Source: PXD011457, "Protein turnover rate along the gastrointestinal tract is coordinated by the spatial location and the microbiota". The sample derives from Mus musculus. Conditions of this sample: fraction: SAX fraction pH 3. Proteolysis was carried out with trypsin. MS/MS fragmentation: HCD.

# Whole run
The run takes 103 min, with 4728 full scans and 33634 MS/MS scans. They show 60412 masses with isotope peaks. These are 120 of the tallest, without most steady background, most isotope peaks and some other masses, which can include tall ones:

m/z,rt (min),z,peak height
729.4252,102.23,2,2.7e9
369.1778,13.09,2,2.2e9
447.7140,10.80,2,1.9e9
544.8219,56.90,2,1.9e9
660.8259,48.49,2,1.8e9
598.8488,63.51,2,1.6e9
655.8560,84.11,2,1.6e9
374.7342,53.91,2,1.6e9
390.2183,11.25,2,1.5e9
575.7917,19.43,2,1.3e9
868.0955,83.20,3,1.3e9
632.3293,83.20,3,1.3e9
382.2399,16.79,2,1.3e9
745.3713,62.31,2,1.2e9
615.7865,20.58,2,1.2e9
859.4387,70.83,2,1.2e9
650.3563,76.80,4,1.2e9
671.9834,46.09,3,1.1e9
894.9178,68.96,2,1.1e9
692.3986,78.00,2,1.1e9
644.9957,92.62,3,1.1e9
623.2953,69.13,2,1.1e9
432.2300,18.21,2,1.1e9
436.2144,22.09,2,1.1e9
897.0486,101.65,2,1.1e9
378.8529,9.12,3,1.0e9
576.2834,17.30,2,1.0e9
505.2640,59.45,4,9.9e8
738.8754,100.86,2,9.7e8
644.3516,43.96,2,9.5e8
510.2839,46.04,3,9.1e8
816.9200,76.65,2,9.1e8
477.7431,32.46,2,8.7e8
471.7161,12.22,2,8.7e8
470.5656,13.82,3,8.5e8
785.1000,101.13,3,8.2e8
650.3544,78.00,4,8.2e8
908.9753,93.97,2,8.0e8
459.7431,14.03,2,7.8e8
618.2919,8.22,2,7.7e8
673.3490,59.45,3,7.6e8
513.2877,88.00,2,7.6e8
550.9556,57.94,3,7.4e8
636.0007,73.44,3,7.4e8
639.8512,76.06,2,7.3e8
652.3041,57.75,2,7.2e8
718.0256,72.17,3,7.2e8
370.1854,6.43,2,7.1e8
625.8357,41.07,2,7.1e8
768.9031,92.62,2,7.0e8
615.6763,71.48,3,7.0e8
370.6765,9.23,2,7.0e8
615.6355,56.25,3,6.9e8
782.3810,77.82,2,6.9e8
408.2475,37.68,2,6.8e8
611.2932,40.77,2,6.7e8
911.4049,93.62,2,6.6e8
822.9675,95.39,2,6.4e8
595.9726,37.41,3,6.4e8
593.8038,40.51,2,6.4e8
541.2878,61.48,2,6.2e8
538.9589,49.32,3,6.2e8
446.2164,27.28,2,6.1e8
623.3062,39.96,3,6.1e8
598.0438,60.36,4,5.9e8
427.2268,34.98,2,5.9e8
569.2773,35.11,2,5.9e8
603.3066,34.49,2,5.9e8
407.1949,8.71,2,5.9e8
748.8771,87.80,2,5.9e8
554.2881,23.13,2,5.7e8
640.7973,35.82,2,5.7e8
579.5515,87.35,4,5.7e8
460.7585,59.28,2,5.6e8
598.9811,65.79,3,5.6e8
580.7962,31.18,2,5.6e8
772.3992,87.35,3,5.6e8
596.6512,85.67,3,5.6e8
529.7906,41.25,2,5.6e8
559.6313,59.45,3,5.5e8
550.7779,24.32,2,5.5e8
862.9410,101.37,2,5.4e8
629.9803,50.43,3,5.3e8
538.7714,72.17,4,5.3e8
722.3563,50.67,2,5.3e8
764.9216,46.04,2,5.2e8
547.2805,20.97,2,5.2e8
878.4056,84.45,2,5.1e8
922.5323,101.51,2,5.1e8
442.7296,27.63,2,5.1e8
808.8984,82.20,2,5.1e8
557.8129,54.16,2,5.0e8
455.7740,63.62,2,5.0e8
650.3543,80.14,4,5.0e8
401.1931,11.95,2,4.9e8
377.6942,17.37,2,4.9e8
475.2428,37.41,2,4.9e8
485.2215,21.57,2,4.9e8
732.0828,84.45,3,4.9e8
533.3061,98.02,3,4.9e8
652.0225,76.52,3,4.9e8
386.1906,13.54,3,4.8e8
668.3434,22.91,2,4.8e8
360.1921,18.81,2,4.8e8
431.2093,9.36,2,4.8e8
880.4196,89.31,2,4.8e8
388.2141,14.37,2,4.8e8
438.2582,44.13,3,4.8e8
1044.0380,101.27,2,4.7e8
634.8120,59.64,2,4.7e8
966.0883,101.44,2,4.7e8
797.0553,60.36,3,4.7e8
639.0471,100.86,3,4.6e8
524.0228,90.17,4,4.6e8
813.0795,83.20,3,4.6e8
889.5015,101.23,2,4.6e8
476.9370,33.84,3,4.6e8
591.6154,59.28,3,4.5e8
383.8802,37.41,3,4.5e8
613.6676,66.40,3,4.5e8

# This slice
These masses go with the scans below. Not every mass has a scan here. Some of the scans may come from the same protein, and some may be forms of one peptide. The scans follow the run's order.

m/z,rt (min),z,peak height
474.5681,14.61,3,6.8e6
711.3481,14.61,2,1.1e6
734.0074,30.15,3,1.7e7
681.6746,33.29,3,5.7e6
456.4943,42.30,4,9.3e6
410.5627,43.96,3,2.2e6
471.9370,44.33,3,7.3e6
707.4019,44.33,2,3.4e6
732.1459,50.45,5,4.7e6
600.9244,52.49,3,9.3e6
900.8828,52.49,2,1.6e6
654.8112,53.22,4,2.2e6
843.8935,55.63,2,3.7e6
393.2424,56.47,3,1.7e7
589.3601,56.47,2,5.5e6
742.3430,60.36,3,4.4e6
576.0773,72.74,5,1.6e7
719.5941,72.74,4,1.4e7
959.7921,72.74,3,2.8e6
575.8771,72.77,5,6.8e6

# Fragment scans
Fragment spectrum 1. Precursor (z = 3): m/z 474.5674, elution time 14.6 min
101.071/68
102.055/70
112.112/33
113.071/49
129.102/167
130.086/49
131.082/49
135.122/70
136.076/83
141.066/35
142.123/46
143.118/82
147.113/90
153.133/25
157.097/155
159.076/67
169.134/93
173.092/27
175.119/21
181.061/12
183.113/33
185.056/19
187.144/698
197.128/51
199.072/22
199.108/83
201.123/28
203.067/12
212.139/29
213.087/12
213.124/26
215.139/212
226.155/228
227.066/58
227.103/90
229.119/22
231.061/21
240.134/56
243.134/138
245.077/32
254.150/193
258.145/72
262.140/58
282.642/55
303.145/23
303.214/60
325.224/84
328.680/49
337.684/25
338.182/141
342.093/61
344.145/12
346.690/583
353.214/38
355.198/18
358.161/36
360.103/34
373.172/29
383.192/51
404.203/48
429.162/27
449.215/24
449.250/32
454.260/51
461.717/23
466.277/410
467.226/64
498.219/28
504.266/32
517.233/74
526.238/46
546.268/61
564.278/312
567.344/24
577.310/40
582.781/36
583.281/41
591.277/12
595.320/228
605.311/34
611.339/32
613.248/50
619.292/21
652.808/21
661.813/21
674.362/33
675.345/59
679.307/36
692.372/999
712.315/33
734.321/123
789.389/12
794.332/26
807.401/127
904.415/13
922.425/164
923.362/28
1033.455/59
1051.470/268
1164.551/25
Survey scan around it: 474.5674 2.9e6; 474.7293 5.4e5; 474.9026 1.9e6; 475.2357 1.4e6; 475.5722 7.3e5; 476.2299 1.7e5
First choice: VGTIEDDPEYRK - 99%
Peaks accounted for: 147.11 = y(1); 303.21 = y(2); 466.28 = y(3); 595.32 = y(4); 692.37 = y(5); 346.69 = y(5)^2; 807.40 = y(6); 404.20 = y(6)^2; 922.43 = y(7); 461.72 = y(7)^2; 1051.47 = y(8); 526.24 = y(8)^2; 1164.55 = y(9); 582.78 = y(9)^2; 661.81 = y(11)^2; 157.10 = b(2); 258.15 = b(3); 130.09 = y(1)-17; 449.25 = y(3)-17; 577.31 = y(4)-18; 674.36 = y(5)-18; 675.35 = y(5)-17; 337.68 = y(5)-18^2; 789.39 = y(6)-18; 904.42 = y(7)-18; 1033.46 = y(8)-18; 517.23 = y(8)-18^2; 652.81 = y(11)-18^2; 240.13 = b(3)-18; 353.21 = b(4)-18; 712.32 = b(7)-18; 129.10 = a(2); 131.08 = internal GT-28; 141.07 = internal GT-18; 159.08 = internal GT; 187.14 = internal TI-28; 197.13 = internal TI-18; 199.11 = internal PE-28; 203.07 = internal DD-28; 213.09 = internal DP; 215.14 = internal TI; 227.07 = internal ED-18; 227.10 = internal PE; 231.06 = internal DD; 243.13 = internal IE; 245.08 = internal ED; 342.09 = internal EDD-18; 358.16 = internal IED; 360.10 = internal EDD; 449.22 = internal EYR; 546.27 = internal PEYR; 102.06 = imm. E; 136.08 = imm. Y; 583.28 = y(9)^2 isotope

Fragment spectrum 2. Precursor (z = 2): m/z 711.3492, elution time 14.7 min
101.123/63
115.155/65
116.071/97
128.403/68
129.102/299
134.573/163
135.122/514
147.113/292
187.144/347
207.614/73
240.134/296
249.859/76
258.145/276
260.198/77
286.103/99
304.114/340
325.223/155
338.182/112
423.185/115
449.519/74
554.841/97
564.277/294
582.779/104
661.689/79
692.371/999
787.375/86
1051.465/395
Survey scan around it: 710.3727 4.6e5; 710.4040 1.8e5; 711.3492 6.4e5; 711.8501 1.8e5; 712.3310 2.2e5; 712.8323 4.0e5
The same neutral mass as scan 1, at another charge and at about the same time. Recurring here: that scan's b(3), y(1), y(5), y(8) and y(9)^2.
First choice: VGTIEDDPEYRK - 90%
Peaks accounted for: 147.11 = y(1); 692.37 = y(5); 1051.47 = y(8); 582.78 = y(9)^2; 258.15 = b(3); 240.13 = b(3)-18; 129.10 = a(2)

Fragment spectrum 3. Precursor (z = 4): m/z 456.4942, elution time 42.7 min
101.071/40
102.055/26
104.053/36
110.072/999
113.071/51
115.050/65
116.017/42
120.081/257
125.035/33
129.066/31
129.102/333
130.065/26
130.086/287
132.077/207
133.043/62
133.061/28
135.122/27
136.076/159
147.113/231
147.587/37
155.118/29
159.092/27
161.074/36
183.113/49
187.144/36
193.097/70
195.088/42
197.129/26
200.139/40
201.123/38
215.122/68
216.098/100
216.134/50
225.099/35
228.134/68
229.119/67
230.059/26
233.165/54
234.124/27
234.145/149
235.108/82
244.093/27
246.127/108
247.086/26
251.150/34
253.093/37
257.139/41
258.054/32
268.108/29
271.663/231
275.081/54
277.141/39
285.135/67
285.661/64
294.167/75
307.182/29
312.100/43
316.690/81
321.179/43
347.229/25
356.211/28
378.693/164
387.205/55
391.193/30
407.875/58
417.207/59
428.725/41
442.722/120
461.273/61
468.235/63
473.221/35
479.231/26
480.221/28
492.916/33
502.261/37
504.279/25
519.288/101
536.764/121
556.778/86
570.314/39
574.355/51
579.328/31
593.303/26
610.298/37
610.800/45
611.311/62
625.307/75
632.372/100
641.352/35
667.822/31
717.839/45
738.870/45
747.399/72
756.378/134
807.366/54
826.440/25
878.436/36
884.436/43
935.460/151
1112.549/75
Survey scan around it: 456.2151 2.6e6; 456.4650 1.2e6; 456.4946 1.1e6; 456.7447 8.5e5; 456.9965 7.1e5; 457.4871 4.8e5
First choice: HRYIADQLDHLNISK - 99%
Peaks accounted for: 147.11 = y(1); 234.15 = y(2); 347.23 = y(3); 461.27 = y(4); 574.36 = y(5); 356.21 = y(6)^2; 826.44 = y(7); 294.17 = b(2); 147.59 = b(2)^2; 229.12 = b(3)^2; 570.31 = b(4); 285.66 = b(4)^2; 641.35 = b(5); 321.18 = b(5)^2; 756.38 = b(6); 378.69 = b(6)^2; 884.44 = b(7); 442.72 = b(7)^2; 1112.55 = b(9); 556.78 = b(9)^2; 625.31 = b(10)^2; 417.21 = b(10)^3; 738.87 = b(12)^2; 492.92 = b(12)^3; 129.10 = y(1)-18; 130.09 = y(1)-17; 216.13 = y(2)-18; 277.14 = b(2)-17; 183.11 = internal IS-18; 200.14 = internal LN-28; 201.12 = internal IS; 216.10 = internal DQ-28; 225.10 = internal DH-28; 228.13 = internal LN; 244.09 = internal DQ; 251.15 = internal HL; 253.09 = internal DH; 480.22 = internal DHLN; 101.07 = imm. Q; 110.07 = imm. H; 136.08 = imm. Y

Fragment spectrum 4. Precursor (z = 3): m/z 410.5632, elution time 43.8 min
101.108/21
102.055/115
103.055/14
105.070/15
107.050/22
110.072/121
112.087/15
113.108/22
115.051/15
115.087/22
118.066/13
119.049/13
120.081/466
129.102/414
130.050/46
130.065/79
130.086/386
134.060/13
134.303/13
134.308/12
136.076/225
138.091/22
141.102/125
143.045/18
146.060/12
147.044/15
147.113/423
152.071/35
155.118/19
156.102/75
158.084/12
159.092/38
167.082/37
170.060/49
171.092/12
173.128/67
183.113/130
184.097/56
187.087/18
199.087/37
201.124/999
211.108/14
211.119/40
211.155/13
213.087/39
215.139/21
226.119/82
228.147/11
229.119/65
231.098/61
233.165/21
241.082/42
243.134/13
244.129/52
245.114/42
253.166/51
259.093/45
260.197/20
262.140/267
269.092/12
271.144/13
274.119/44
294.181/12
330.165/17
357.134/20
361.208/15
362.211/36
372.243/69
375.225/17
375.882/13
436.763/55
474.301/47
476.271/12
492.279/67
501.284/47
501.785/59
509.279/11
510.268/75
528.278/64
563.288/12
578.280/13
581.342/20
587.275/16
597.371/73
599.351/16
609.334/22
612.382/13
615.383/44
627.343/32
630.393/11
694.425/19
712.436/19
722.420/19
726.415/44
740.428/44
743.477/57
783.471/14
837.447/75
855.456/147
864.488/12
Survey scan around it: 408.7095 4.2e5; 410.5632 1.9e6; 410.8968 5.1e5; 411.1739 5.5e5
First choice: DLEEIRVLDK - 99%
Peaks accounted for: 147.11 = y(1); 262.14 = y(2); 375.23 = y(3); 630.39 = y(5); 743.48 = y(6); 372.24 = y(6)^2; 436.76 = y(7)^2; 501.28 = y(8)^2; 229.12 = b(2); 855.46 = b(7); 129.10 = y(1)-18; 130.09 = y(1)-17; 244.13 = y(2)-18; 245.11 = y(2)-17; 612.38 = y(5)-18; 492.28 = y(8)-18^2; 211.11 = b(2)-18; 837.45 = b(7)-18; 201.12 = a(2); 330.17 = a(3); 215.14 = internal LE-28; 231.10 = internal EE-28; 241.08 = internal EE-18; 243.13 = internal LE; 259.09 = internal EE; 528.28 = internal EEIR; 101.11 = imm. K; 102.06 = imm. E; 112.09 = imm. R-17; 501.79 = y(8)^2 isotope

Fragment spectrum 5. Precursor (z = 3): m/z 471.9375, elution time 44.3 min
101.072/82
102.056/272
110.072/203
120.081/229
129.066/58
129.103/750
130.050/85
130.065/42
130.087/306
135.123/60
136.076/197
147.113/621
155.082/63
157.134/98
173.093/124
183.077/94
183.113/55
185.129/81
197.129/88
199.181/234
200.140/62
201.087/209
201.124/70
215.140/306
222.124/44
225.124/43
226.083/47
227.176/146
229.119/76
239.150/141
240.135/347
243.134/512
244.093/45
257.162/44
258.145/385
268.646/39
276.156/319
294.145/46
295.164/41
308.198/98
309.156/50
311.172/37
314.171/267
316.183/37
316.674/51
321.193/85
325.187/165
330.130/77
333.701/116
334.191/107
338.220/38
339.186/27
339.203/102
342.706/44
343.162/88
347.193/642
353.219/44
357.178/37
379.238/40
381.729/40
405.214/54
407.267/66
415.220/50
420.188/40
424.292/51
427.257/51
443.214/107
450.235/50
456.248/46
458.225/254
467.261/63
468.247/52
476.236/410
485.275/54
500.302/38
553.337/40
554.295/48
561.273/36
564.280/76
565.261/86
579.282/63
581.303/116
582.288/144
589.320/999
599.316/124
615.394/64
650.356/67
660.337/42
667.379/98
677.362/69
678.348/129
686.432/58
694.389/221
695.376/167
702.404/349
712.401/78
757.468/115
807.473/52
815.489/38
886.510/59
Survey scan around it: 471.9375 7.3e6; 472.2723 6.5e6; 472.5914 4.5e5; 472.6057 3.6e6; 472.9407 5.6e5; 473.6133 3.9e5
First choice: QKVENLLLEAEK - 99%
Peaks accounted for: 147.11 = y(1); 276.16 = y(2); 347.19 = y(3); 476.24 = y(4); 589.32 = y(5); 295.16 = y(5)^2; 702.40 = y(6); 815.49 = y(7); 257.16 = b(2); 485.28 = b(4); 599.32 = b(5); 712.40 = b(6); 129.10 = y(1)-18; 130.09 = y(1)-17; 258.15 = y(2)-18; 458.23 = y(4)-18; 239.15 = b(2)-18; 240.14 = b(2)-17; 338.22 = b(3)-18; 339.20 = b(3)-17; 467.26 = b(4)-18; 468.25 = b(4)-17; 581.30 = b(5)-18; 582.29 = b(5)-17; 694.39 = b(6)-18; 695.38 = b(6)-17; 807.47 = b(7)-18; 101.07 = a(1); 173.09 = internal EA-28; 183.08 = internal EA-18; 199.18 = internal LL-28; 201.09 = internal EA; 201.12 = internal VE-28; 215.14 = internal LE-28; 225.12 = internal LE-18; 226.08 = internal EN-18; 227.18 = internal LL; 229.12 = internal VE; 243.13 = internal LE; 244.09 = internal EN; 314.17 = internal LEA; 330.13 = internal EAE; 343.16 = internal VEN; 357.18 = internal ENL; 427.26 = internal LLEA; 443.21 = internal LEAE; 456.25 = internal VENL; 102.06 = imm. E

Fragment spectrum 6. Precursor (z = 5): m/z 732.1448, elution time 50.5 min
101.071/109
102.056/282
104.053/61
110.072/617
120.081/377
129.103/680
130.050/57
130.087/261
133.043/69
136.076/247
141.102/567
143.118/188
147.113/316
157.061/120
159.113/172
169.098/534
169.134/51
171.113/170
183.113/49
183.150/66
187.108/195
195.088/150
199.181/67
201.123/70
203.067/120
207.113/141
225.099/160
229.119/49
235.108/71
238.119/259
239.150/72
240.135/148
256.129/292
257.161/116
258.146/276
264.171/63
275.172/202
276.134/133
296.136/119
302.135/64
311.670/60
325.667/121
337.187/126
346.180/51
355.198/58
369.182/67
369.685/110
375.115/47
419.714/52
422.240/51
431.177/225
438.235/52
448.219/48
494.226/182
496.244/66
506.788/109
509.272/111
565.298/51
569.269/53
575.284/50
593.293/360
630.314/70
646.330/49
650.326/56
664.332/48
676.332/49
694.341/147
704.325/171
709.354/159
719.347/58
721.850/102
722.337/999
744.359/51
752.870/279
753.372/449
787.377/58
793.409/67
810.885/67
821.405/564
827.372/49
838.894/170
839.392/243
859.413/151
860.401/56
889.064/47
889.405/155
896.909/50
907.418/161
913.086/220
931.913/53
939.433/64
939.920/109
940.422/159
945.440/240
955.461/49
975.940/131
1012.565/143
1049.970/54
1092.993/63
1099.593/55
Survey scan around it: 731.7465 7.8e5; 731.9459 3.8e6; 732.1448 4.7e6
First choice: KYSDVEVPASVTGHSFASDGDSGTC(cam)SPLRHSFQK at M+3 - 99%
Peaks accounted for: 147.11 = y(1); 275.17 = y(2); 422.24 = y(3); 509.27 = y(4); 646.33 = y(5); 1012.57 = y(8); 506.79 = y(8)^2; 1099.59 = y(9); 630.31 = y(10)^2; 709.35 = y(12)^2; 752.87 = y(13)^2; 838.89 = y(15)^2; 939.92 = y(17)^2; 494.23 = b(4); 593.29 = b(5); 722.34 = b(6); 821.41 = b(7); 129.10 = y(1)-18; 130.09 = y(1)-17; 257.16 = y(2)-18; 258.15 = y(2)-17; 744.36 = y(13)-17^2; 575.28 = b(5)-18; 704.33 = b(6)-18; 264.17 = a(2); 565.30 = a(5); 694.34 = a(6); 793.41 = a(7); 238.12 = internal PAS-18; 256.13 = internal PAS; 296.14 = internal TGH; 302.14 = internal SDV; 355.20 = internal VPAS; 375.12 = internal SDGD; 431.18 = internal SDVE; 101.07 = imm. Q; 102.06 = imm. E; 110.07 = imm. H; 120.08 = imm. F; 133.04 = imm. C(cam); 136.08 = imm. Y; 753.37 = y(13)^2 isotope; 839.39 = y(15)^2 isotope; 940.42 = y(17)^2 isotope

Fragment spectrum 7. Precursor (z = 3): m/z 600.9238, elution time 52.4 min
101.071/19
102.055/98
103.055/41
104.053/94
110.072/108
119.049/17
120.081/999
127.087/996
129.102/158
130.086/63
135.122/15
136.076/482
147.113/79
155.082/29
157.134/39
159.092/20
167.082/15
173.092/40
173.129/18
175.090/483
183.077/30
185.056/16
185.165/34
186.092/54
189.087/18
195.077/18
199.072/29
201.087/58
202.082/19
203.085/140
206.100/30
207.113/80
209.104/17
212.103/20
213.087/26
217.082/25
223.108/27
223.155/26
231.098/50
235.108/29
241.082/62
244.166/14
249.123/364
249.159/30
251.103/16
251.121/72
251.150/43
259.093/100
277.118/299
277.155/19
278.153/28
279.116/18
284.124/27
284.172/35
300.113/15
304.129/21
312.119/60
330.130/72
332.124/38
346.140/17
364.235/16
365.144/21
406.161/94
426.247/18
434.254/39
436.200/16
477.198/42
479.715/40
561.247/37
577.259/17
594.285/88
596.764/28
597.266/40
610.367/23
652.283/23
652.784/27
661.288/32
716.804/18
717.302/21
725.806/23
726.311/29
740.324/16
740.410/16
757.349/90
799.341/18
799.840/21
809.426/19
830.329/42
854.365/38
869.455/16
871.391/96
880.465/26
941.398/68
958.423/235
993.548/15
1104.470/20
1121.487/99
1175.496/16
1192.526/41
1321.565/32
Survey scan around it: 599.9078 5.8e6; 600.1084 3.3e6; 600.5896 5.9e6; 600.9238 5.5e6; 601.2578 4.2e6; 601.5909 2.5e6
First choice: AMFEEAYSNYC(cam)RMK at M+1 - 99%
Peaks accounted for: 147.11 = y(1); 278.15 = y(2); 434.25 = y(3); 594.29 = y(4); 757.35 = y(5); 871.39 = y(6); 436.20 = y(6)^2; 958.42 = y(7); 479.72 = y(7)^2; 1121.49 = y(8); 561.25 = y(8)^2; 1192.53 = y(9); 596.76 = y(9)^2; 1321.57 = y(10); 661.29 = y(10)^2; 725.81 = y(11)^2; 799.34 = y(12)^2; 203.09 = b(2); 129.10 = y(1)-18; 130.09 = y(1)-17; 577.26 = y(4)-17; 740.32 = y(5)-17; 854.37 = y(6)-17; 941.40 = y(7)-17; 1104.47 = y(8)-17; 1175.50 = y(9)-17; 652.28 = y(10)-18^2; 716.80 = y(11)-18^2; 175.09 = a(2); 173.09 = internal EA-28; 183.08 = internal EA-18; 201.09 = internal EA; 202.08 = internal SN; 207.11 = internal AY-28; 223.11 = internal YS-28; 231.10 = internal EE-28; 235.11 = internal AY; 241.08 = internal EE-18; 249.12 = internal FE-28; 251.10 = internal YS; 251.12 = internal MF-28; 259.09 = internal EE; 277.12 = internal FE; 279.12 = internal MF; 312.12 = internal EEA-18; 330.13 = internal EEA; 365.14 = internal YSN; 406.16 = internal FEE; 477.20 = internal FEEA; 102.06 = imm. E; 104.05 = imm. M; 120.08 = imm. F; 136.08 = imm. Y; 597.27 = y(9)^2 isotope; 652.78 = y(10)-18^2 isotope; 717.30 = y(11)-18^2 isotope; 726.31 = y(11)^2 isotope; 799.84 = y(12)^2 isotope

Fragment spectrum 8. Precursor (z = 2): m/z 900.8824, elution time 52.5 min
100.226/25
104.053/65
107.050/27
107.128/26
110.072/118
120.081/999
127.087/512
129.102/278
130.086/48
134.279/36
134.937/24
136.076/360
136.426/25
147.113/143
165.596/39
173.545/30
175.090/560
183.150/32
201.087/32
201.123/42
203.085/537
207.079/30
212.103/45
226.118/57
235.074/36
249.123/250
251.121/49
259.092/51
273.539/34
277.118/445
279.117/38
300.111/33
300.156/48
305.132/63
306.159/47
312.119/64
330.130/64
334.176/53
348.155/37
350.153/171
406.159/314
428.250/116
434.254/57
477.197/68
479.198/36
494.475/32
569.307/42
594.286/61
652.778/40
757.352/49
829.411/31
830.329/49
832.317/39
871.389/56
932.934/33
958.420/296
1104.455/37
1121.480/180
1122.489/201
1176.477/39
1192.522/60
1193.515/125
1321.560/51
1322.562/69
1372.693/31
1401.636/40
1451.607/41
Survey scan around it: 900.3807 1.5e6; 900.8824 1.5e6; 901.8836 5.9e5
First choice: AMFEEAYSNYC(cam)RMK at M+1 - 99%
Peaks accounted for: 147.11 = y(1); 434.25 = y(3); 594.29 = y(4); 757.35 = y(5); 871.39 = y(6); 958.42 = y(7); 1121.48 = y(8); 1192.52 = y(9); 1321.56 = y(10); 203.09 = b(2); 350.15 = b(3); 479.20 = b(4); 129.10 = y(1)-18; 130.09 = y(1)-17; 1104.46 = y(8)-17; 652.78 = y(10)-17^2; 175.09 = a(2); 201.09 = internal EA; 249.12 = internal FE-28; 251.12 = internal MF-28; 259.09 = internal EE; 277.12 = internal FE; 279.12 = internal MF; 312.12 = internal EEA-18; 330.13 = internal EEA; 406.16 = internal FEE; 477.20 = internal FEEA; 104.05 = imm. M; 120.08 = imm. F; 136.08 = imm. Y; 1122.49 = y(8) isotope; 1322.56 = y(10) isotope

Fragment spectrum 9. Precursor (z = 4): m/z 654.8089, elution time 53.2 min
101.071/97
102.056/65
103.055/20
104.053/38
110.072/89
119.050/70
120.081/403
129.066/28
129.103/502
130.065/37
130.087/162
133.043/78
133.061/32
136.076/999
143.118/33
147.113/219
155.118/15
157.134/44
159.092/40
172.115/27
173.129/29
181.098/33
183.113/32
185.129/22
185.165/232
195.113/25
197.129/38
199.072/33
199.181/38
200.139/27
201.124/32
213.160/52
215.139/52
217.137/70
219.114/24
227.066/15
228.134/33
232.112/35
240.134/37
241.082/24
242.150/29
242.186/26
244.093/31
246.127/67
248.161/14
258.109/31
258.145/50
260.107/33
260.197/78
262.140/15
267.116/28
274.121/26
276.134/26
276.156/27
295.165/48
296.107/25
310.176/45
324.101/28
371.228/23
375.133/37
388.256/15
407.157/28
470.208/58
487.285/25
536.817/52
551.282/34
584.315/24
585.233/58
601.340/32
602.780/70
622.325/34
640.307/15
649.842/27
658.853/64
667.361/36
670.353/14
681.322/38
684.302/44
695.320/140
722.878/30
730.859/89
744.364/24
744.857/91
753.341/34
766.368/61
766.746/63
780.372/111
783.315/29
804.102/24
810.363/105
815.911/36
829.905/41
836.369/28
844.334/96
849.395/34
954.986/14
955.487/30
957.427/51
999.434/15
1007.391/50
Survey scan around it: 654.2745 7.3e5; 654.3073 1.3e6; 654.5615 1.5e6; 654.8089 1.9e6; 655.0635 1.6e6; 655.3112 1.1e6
First choice: KLAGQRFTAVEDQYYC(cam)VDC(cam)YK at M+2 - 99%
Peaks accounted for: 147.11 = y(1); 310.18 = y(2); 470.21 = y(3); 585.23 = y(4); 684.30 = y(5); 844.33 = y(6); 1007.39 = y(7); 242.19 = b(2); 487.29 = b(9)^2; 536.82 = b(10)^2; 601.34 = b(11)^2; 658.85 = b(12)^2; 722.88 = b(13)^2; 129.10 = y(1)-18; 130.09 = y(1)-17; 649.84 = b(12)-18^2; 242.15 = internal LAG; 375.13 = internal C(cam)VD; 407.16 = internal DQY; 101.07 = imm. Q; 102.06 = imm. E; 120.08 = imm. F; 133.04 = imm. C(cam); 136.08 = imm. Y

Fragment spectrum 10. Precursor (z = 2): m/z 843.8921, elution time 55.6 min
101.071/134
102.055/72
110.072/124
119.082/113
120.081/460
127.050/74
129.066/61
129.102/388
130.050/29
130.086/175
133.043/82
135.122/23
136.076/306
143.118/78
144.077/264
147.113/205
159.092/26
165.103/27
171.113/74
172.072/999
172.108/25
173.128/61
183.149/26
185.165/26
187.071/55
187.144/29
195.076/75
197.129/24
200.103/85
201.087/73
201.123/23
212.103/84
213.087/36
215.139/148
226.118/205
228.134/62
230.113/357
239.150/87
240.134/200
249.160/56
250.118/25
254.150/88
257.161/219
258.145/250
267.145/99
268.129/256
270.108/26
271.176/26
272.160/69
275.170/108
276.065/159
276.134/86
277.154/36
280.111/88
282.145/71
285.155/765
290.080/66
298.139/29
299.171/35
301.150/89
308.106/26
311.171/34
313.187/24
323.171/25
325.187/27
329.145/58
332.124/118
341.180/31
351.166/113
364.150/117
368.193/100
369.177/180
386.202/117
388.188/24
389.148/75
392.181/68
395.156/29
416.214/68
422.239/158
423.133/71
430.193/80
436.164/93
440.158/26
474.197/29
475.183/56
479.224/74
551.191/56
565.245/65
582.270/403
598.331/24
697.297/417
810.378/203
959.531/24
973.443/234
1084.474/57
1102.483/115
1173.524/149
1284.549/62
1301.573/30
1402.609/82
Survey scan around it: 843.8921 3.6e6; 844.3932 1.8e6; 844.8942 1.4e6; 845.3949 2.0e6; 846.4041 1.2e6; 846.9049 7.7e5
First choice: NGITQAEYIDC(cam)FQK - 99%
Peaks accounted for: 147.11 = y(1); 275.17 = y(2); 422.24 = y(3); 582.27 = y(4); 697.30 = y(5); 810.38 = y(6); 973.44 = y(7); 1102.48 = y(8); 1173.52 = y(9); 1301.57 = y(10); 172.07 = b(2); 285.16 = b(3); 386.20 = b(4); 129.10 = y(1)-18; 130.09 = y(1)-17; 258.15 = y(2)-17; 565.25 = y(4)-17; 1084.47 = y(8)-18; 1284.55 = y(10)-17; 267.15 = b(3)-18; 268.13 = b(3)-17; 368.19 = b(4)-18; 369.18 = b(4)-17; 144.08 = a(2); 257.16 = a(3); 143.12 = internal GI-28; 171.11 = internal GI; 172.11 = internal QA-28; 187.14 = internal IT-28; 197.13 = internal IT-18; 200.10 = internal QA; 201.09 = internal AE; 212.10 = internal TQ-18; 215.14 = internal IT; 230.11 = internal TQ; 249.16 = internal YI-28; 254.15 = internal GIT-18; 272.16 = internal GIT; 276.07 = internal DC(cam); 276.13 = internal FQ; 277.15 = internal YI; 280.11 = internal C(cam)F-28; 301.15 = internal TQA; 308.11 = internal C(cam)F; 329.15 = internal QAE; 364.15 = internal AEY; 389.15 = internal IDC(cam); 392.18 = internal YID; 423.13 = internal DC(cam)F; 430.19 = internal TQAE; 436.16 = internal C(cam)FQ; 551.19 = internal DC(cam)FQ; 101.07 = imm. Q; 102.06 = imm. E; 120.08 = imm. F; 133.04 = imm. C(cam); 136.08 = imm. Y

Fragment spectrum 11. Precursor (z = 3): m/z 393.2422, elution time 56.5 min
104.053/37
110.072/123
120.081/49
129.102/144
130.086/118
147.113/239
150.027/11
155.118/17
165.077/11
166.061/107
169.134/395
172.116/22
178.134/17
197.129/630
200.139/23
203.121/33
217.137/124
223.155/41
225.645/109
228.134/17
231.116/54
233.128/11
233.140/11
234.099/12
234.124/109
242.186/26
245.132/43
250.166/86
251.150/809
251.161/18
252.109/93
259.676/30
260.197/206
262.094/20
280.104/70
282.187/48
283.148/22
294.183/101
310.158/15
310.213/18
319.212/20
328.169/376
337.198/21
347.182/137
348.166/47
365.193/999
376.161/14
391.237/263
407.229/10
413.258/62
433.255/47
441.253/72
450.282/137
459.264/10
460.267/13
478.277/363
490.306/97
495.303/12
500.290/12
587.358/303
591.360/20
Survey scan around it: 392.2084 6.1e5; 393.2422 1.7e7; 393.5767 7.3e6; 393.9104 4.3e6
First choice: IHNLIPVMLK - 99%
Peaks accounted for: 147.11 = y(1); 260.20 = y(2); 391.24 = y(3); 490.31 = y(4); 587.36 = y(5); 294.18 = y(5)^2; 251.15 = b(2); 365.19 = b(3); 478.28 = b(4); 591.36 = b(5); 129.10 = y(1)-18; 130.09 = y(1)-17; 242.19 = y(2)-18; 233.14 = b(2)-18; 347.18 = b(3)-18; 348.17 = b(3)-17; 460.27 = b(4)-18; 223.16 = a(2); 337.20 = a(3); 450.28 = a(4); 169.13 = internal PV-28; 197.13 = internal PV; 200.14 = internal NL-28; 203.12 = internal VM-28; 217.14 = internal ML-28; 228.13 = internal NL; 231.12 = internal VM; 245.13 = internal ML; 252.11 = internal HN; 310.21 = internal IPV; 328.17 = internal PVM; 441.25 = internal IPVM; 104.05 = imm. M; 110.07 = imm. H

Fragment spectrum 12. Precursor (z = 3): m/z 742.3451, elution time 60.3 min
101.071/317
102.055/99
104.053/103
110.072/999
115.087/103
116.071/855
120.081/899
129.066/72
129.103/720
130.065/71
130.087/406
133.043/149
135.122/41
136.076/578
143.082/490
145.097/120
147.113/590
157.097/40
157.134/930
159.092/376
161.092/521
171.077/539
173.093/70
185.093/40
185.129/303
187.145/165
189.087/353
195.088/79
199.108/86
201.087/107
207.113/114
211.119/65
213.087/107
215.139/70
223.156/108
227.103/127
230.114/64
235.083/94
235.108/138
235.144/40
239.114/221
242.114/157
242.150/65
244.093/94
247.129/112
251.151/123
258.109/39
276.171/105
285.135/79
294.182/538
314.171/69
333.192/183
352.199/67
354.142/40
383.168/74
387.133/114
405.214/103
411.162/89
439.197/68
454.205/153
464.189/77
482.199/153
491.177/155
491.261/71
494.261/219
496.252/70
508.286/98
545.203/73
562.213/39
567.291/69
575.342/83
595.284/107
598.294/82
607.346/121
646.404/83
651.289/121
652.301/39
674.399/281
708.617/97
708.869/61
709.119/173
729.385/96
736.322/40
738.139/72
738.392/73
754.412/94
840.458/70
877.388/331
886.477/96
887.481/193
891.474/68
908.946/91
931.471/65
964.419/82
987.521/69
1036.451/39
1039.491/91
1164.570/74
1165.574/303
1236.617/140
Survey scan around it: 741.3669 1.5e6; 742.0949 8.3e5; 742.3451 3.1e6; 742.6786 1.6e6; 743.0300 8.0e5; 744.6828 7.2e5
First choice: ALQELREFC(cam)NSPEC(cam)SAWK - 98%
Peaks accounted for: 147.11 = y(1); 333.19 = y(2); 491.26 = y(4); 651.29 = y(5); 877.39 = y(7); 439.20 = y(7)^2; 964.42 = y(8); 185.13 = b(2); 840.46 = b(7); 987.52 = b(8); 129.10 = y(1)-18; 130.09 = y(1)-17; 157.13 = a(2); 387.13 = internal PEC(cam); 545.20 = internal PEC(cam)SA; 101.07 = imm. Q; 102.06 = imm. E; 120.08 = imm. F; 133.04 = imm. C(cam); 159.09 = imm. W

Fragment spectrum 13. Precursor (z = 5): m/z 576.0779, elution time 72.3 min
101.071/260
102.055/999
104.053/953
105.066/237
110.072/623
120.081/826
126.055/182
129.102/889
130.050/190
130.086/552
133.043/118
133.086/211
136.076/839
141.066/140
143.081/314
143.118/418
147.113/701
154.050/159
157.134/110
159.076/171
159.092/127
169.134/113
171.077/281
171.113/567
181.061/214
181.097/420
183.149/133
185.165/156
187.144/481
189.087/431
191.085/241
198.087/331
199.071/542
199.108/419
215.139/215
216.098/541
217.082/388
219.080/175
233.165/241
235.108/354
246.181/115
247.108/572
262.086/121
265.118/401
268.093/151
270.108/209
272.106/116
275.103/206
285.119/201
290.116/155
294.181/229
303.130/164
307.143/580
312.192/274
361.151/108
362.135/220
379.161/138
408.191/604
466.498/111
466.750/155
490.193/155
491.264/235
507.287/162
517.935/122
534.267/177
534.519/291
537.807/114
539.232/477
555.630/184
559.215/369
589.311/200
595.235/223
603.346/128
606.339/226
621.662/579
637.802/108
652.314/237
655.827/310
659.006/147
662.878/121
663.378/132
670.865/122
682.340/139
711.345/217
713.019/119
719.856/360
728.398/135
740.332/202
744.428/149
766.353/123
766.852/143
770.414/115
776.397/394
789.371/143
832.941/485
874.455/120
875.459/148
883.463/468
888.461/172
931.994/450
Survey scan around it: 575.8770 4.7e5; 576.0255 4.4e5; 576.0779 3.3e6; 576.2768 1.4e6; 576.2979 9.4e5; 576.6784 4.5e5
First choice: EYSQSMASEPTLLQHRVEHLMTC(cam)K at M+1 - 99%
Peaks accounted for: 147.11 = y(1); 307.14 = y(2); 408.19 = y(3); 539.23 = y(4); 652.31 = y(5); 789.37 = y(6); 655.83 = y(10)^2; 719.86 = y(11)^2; 776.40 = y(12)^2; 517.94 = y(12)^3; 832.94 = y(13)^2; 555.63 = y(13)^3; 883.46 = y(14)^2; 589.31 = y(14)^3; 931.99 = y(15)^2; 621.66 = y(15)^3; 595.24 = b(5); 129.10 = y(1)-18; 130.09 = y(1)-17; 290.12 = y(2)-17; 711.35 = y(11)-17^2; 874.46 = y(14)-18^2; 275.10 = b(2)-18; 362.14 = b(3)-18; 490.19 = b(4)-18; 102.06 = a(1); 265.12 = a(2); 141.07 = internal AS-18; 159.08 = internal AS; 171.11 = internal PT-28; 181.10 = internal PT-18; 187.14 = internal TL-28; 189.09 = internal SE-28; 191.09 = internal SM-28; 198.09 = internal SQ-18; 199.07 = internal SE-18; 199.11 = internal PT; 215.14 = internal TL; 216.10 = internal SQ; 217.08 = internal SE; 219.08 = internal SM; 262.09 = internal TC(cam); 285.12 = internal SQS-18; 294.18 = internal PTL-18; 303.13 = internal SQS; 312.19 = internal PTL; 361.15 = internal YSQ-18; 379.16 = internal YSQ; 101.07 = imm. Q; 104.05 = imm. M; 110.07 = imm. H; 133.04 = imm. C(cam); 136.08 = imm. Y

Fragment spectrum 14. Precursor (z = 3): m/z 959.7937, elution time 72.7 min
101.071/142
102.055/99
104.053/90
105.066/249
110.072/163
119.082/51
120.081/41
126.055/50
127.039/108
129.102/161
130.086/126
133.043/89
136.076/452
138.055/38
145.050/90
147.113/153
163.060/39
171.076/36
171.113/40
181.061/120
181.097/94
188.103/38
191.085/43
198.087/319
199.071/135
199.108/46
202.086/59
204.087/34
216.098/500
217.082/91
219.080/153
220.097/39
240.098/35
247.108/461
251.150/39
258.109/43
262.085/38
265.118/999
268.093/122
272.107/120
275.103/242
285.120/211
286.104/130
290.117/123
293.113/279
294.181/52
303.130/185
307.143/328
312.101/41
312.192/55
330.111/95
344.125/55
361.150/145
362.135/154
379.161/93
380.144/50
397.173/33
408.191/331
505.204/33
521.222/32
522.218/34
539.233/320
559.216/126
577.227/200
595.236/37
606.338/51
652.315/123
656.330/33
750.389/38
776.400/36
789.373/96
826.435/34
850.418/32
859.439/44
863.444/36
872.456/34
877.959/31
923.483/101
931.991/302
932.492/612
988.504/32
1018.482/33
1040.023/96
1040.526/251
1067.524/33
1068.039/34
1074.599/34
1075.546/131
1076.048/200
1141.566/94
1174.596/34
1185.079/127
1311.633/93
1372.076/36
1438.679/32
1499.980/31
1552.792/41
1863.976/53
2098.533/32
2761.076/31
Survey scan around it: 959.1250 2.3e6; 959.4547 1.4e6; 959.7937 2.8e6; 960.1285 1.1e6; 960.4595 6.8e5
First choice: EYSQSMASEPTLLQHRVEHLMTC(cam)K at M+2 - 60%; else EYSQSMASEPTLLQ(deam)HRVEHLMTC(cam)K at M+1 - 35%
The extra dalton could be deamidation or an isotope peak.
Fragments explained for the first candidate: 147.11 = y(1); 307.14 = y(2); 408.19 = y(3); 539.23 = y(4); 652.32 = y(5); 789.37 = y(6); 776.40 = y(12)^2; 931.99 = y(15)^2; 1040.02 = y(17)^2; 1075.55 = y(18)^2; 293.11 = b(2); 380.14 = b(3); 595.24 = b(5); 129.10 = y(1)-18; 130.09 = y(1)-17; 290.12 = y(2)-17; 521.22 = y(4)-18; 923.48 = y(15)-17^2; 275.10 = b(2)-18; 362.14 = b(3)-18; 577.23 = b(5)-18; 102.06 = a(1); 265.12 = a(2); 171.11 = internal PT-28; 181.10 = internal PT-18; 188.10 = internal SQ-28; 191.09 = internal SM-28; 198.09 = internal SQ-18; 199.07 = internal SE-18; 199.11 = internal PT; 216.10 = internal SQ; 217.08 = internal SE; 219.08 = internal SM; 251.15 = internal HL; 262.09 = internal TC(cam); 285.12 = internal SQS-18; 294.18 = internal PTL-18; 303.13 = internal SQS; 312.19 = internal PTL; 361.15 = internal YSQ-18; 379.16 = internal YSQ; 101.07 = imm. Q; 104.05 = imm. M; 110.07 = imm. H; 133.04 = imm. C(cam); 136.08 = imm. Y; 932.49 = y(15)^2 isotope; 1040.53 = y(17)^2 isotope; 1076.05 = y(18)^2 isotope

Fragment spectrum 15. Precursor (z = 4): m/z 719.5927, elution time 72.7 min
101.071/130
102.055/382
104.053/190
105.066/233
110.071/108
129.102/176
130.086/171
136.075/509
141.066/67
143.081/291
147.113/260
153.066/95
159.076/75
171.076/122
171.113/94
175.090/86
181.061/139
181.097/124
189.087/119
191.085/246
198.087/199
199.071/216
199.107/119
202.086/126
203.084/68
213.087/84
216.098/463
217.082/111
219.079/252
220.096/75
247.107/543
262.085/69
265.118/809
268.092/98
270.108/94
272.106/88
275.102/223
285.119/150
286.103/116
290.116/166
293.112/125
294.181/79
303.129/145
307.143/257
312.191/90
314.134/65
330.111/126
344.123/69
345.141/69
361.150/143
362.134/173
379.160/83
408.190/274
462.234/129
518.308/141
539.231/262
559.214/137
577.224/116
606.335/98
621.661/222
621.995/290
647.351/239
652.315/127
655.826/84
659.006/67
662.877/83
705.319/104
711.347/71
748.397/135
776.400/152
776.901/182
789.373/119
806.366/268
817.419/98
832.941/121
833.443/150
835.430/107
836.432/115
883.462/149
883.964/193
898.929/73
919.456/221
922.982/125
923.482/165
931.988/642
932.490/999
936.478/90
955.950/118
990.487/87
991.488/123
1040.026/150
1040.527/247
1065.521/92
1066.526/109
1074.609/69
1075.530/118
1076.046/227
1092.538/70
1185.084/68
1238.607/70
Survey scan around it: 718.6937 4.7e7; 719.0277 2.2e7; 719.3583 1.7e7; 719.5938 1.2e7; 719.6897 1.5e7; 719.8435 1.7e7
First choice: EYSQSMASEPTLLQHRVEHLMTC(cam)K - 99%
Peaks accounted for: 147.11 = y(1); 307.14 = y(2); 408.19 = y(3); 539.23 = y(4); 652.32 = y(5); 789.37 = y(6); 655.83 = y(10)^2; 776.40 = y(12)^2; 832.94 = y(13)^2; 883.46 = y(14)^2; 931.99 = y(15)^2; 621.66 = y(15)^3; 1040.03 = y(17)^2; 293.11 = b(2); 129.10 = y(1)-18; 130.09 = y(1)-17; 290.12 = y(2)-17; 711.35 = y(11)-17^2; 922.98 = y(15)-18^2; 923.48 = y(15)-17^2; 275.10 = b(2)-18; 362.13 = b(3)-18; 577.22 = b(5)-18; 102.06 = a(1); 265.12 = a(2); 285.12 = internal SQS-18; 294.18 = internal PTL-18; 303.13 = internal SQS; 312.19 = internal PTL; 314.13 = internal SEP; 361.15 = internal YSQ-18; 379.16 = internal YSQ; 101.07 = imm. Q; 104.05 = imm. M; 110.07 = imm. H; 136.08 = imm. Y; 622.00 = y(15)^3 isotope; 776.90 = y(12)^2 isotope; 833.44 = y(13)^2 isotope; 883.96 = y(14)^2 isotope; 932.49 = y(15)^2 isotope; 1040.53 = y(17)^2 isotope

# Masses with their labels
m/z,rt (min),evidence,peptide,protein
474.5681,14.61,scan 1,VGTIEDDPEYRK,Upf3b
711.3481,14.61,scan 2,VGTIEDDPEYRK,Upf3b
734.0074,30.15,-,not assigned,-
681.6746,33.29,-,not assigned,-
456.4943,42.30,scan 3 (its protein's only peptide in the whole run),HRYIADQLDHLNISK,Mrpl57 (rests on one peptide)
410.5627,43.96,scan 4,DLEEIRVLDK,Hsd3b3 (or a close relative)
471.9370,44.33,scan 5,QKVENLLLEAEK,Rock2
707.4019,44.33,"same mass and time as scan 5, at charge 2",QKVENLLLEAEK,Rock2
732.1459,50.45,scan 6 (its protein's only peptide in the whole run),KYSDVEVPASVTGHSFASDGDSGTC(cam)SPLRHSFQK at M+3,Add1 (rests on one peptide)
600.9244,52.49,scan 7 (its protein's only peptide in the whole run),AMFEEAYSNYC(cam)RMK at M+1,Coq8a (rests on one peptide)
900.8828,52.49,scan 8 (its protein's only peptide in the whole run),AMFEEAYSNYC(cam)RMK at M+1,Coq8a (rests on one peptide)
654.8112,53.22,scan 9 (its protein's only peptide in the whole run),KLAGQRFTAVEDQYYC(cam)VDC(cam)YK at M+2,Fhl1 (rests on one peptide)
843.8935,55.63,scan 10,NGITQAEYIDC(cam)FQK,Eps8l3
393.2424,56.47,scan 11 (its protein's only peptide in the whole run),IHNLIPVMLK,Coq8a (rests on one peptide)
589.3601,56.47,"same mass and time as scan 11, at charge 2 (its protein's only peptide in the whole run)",IHNLIPVMLK,Coq8a (rests on one peptide)
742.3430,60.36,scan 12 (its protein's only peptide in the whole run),ALQELREFC(cam)NSPEC(cam)SAWK,Nemp1 (rests on one peptide)
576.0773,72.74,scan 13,EYSQSMASEPTLLQHRVEHLMTC(cam)K at M+1,Eps8l3
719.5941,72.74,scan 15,EYSQSMASEPTLLQHRVEHLMTC(cam)K,Eps8l3
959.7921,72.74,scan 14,EYSQSMASEPTLLQHRVEHLMTC(cam)K at M+2 (uncertain),Eps8l3
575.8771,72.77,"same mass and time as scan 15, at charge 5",EYSQSMASEPTLLQHRVEHLMTC(cam)K,Eps8l3

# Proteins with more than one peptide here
- Scans 7, 8 and 11: 2 peptides of Atypical kinase COQ8A, mitochondrial (Coq8a, Q60936). These scans cover residues 584-593 and 628-641 of its 645 residues.
- Scans 10, 13, 14 and 15: 2 peptides of Epidermal growth factor receptor kinase substrate 8-like protein 3 (Eps8l3, Q91WL0). These scans cover residues 15-38 and 286-299 of its 600 residues.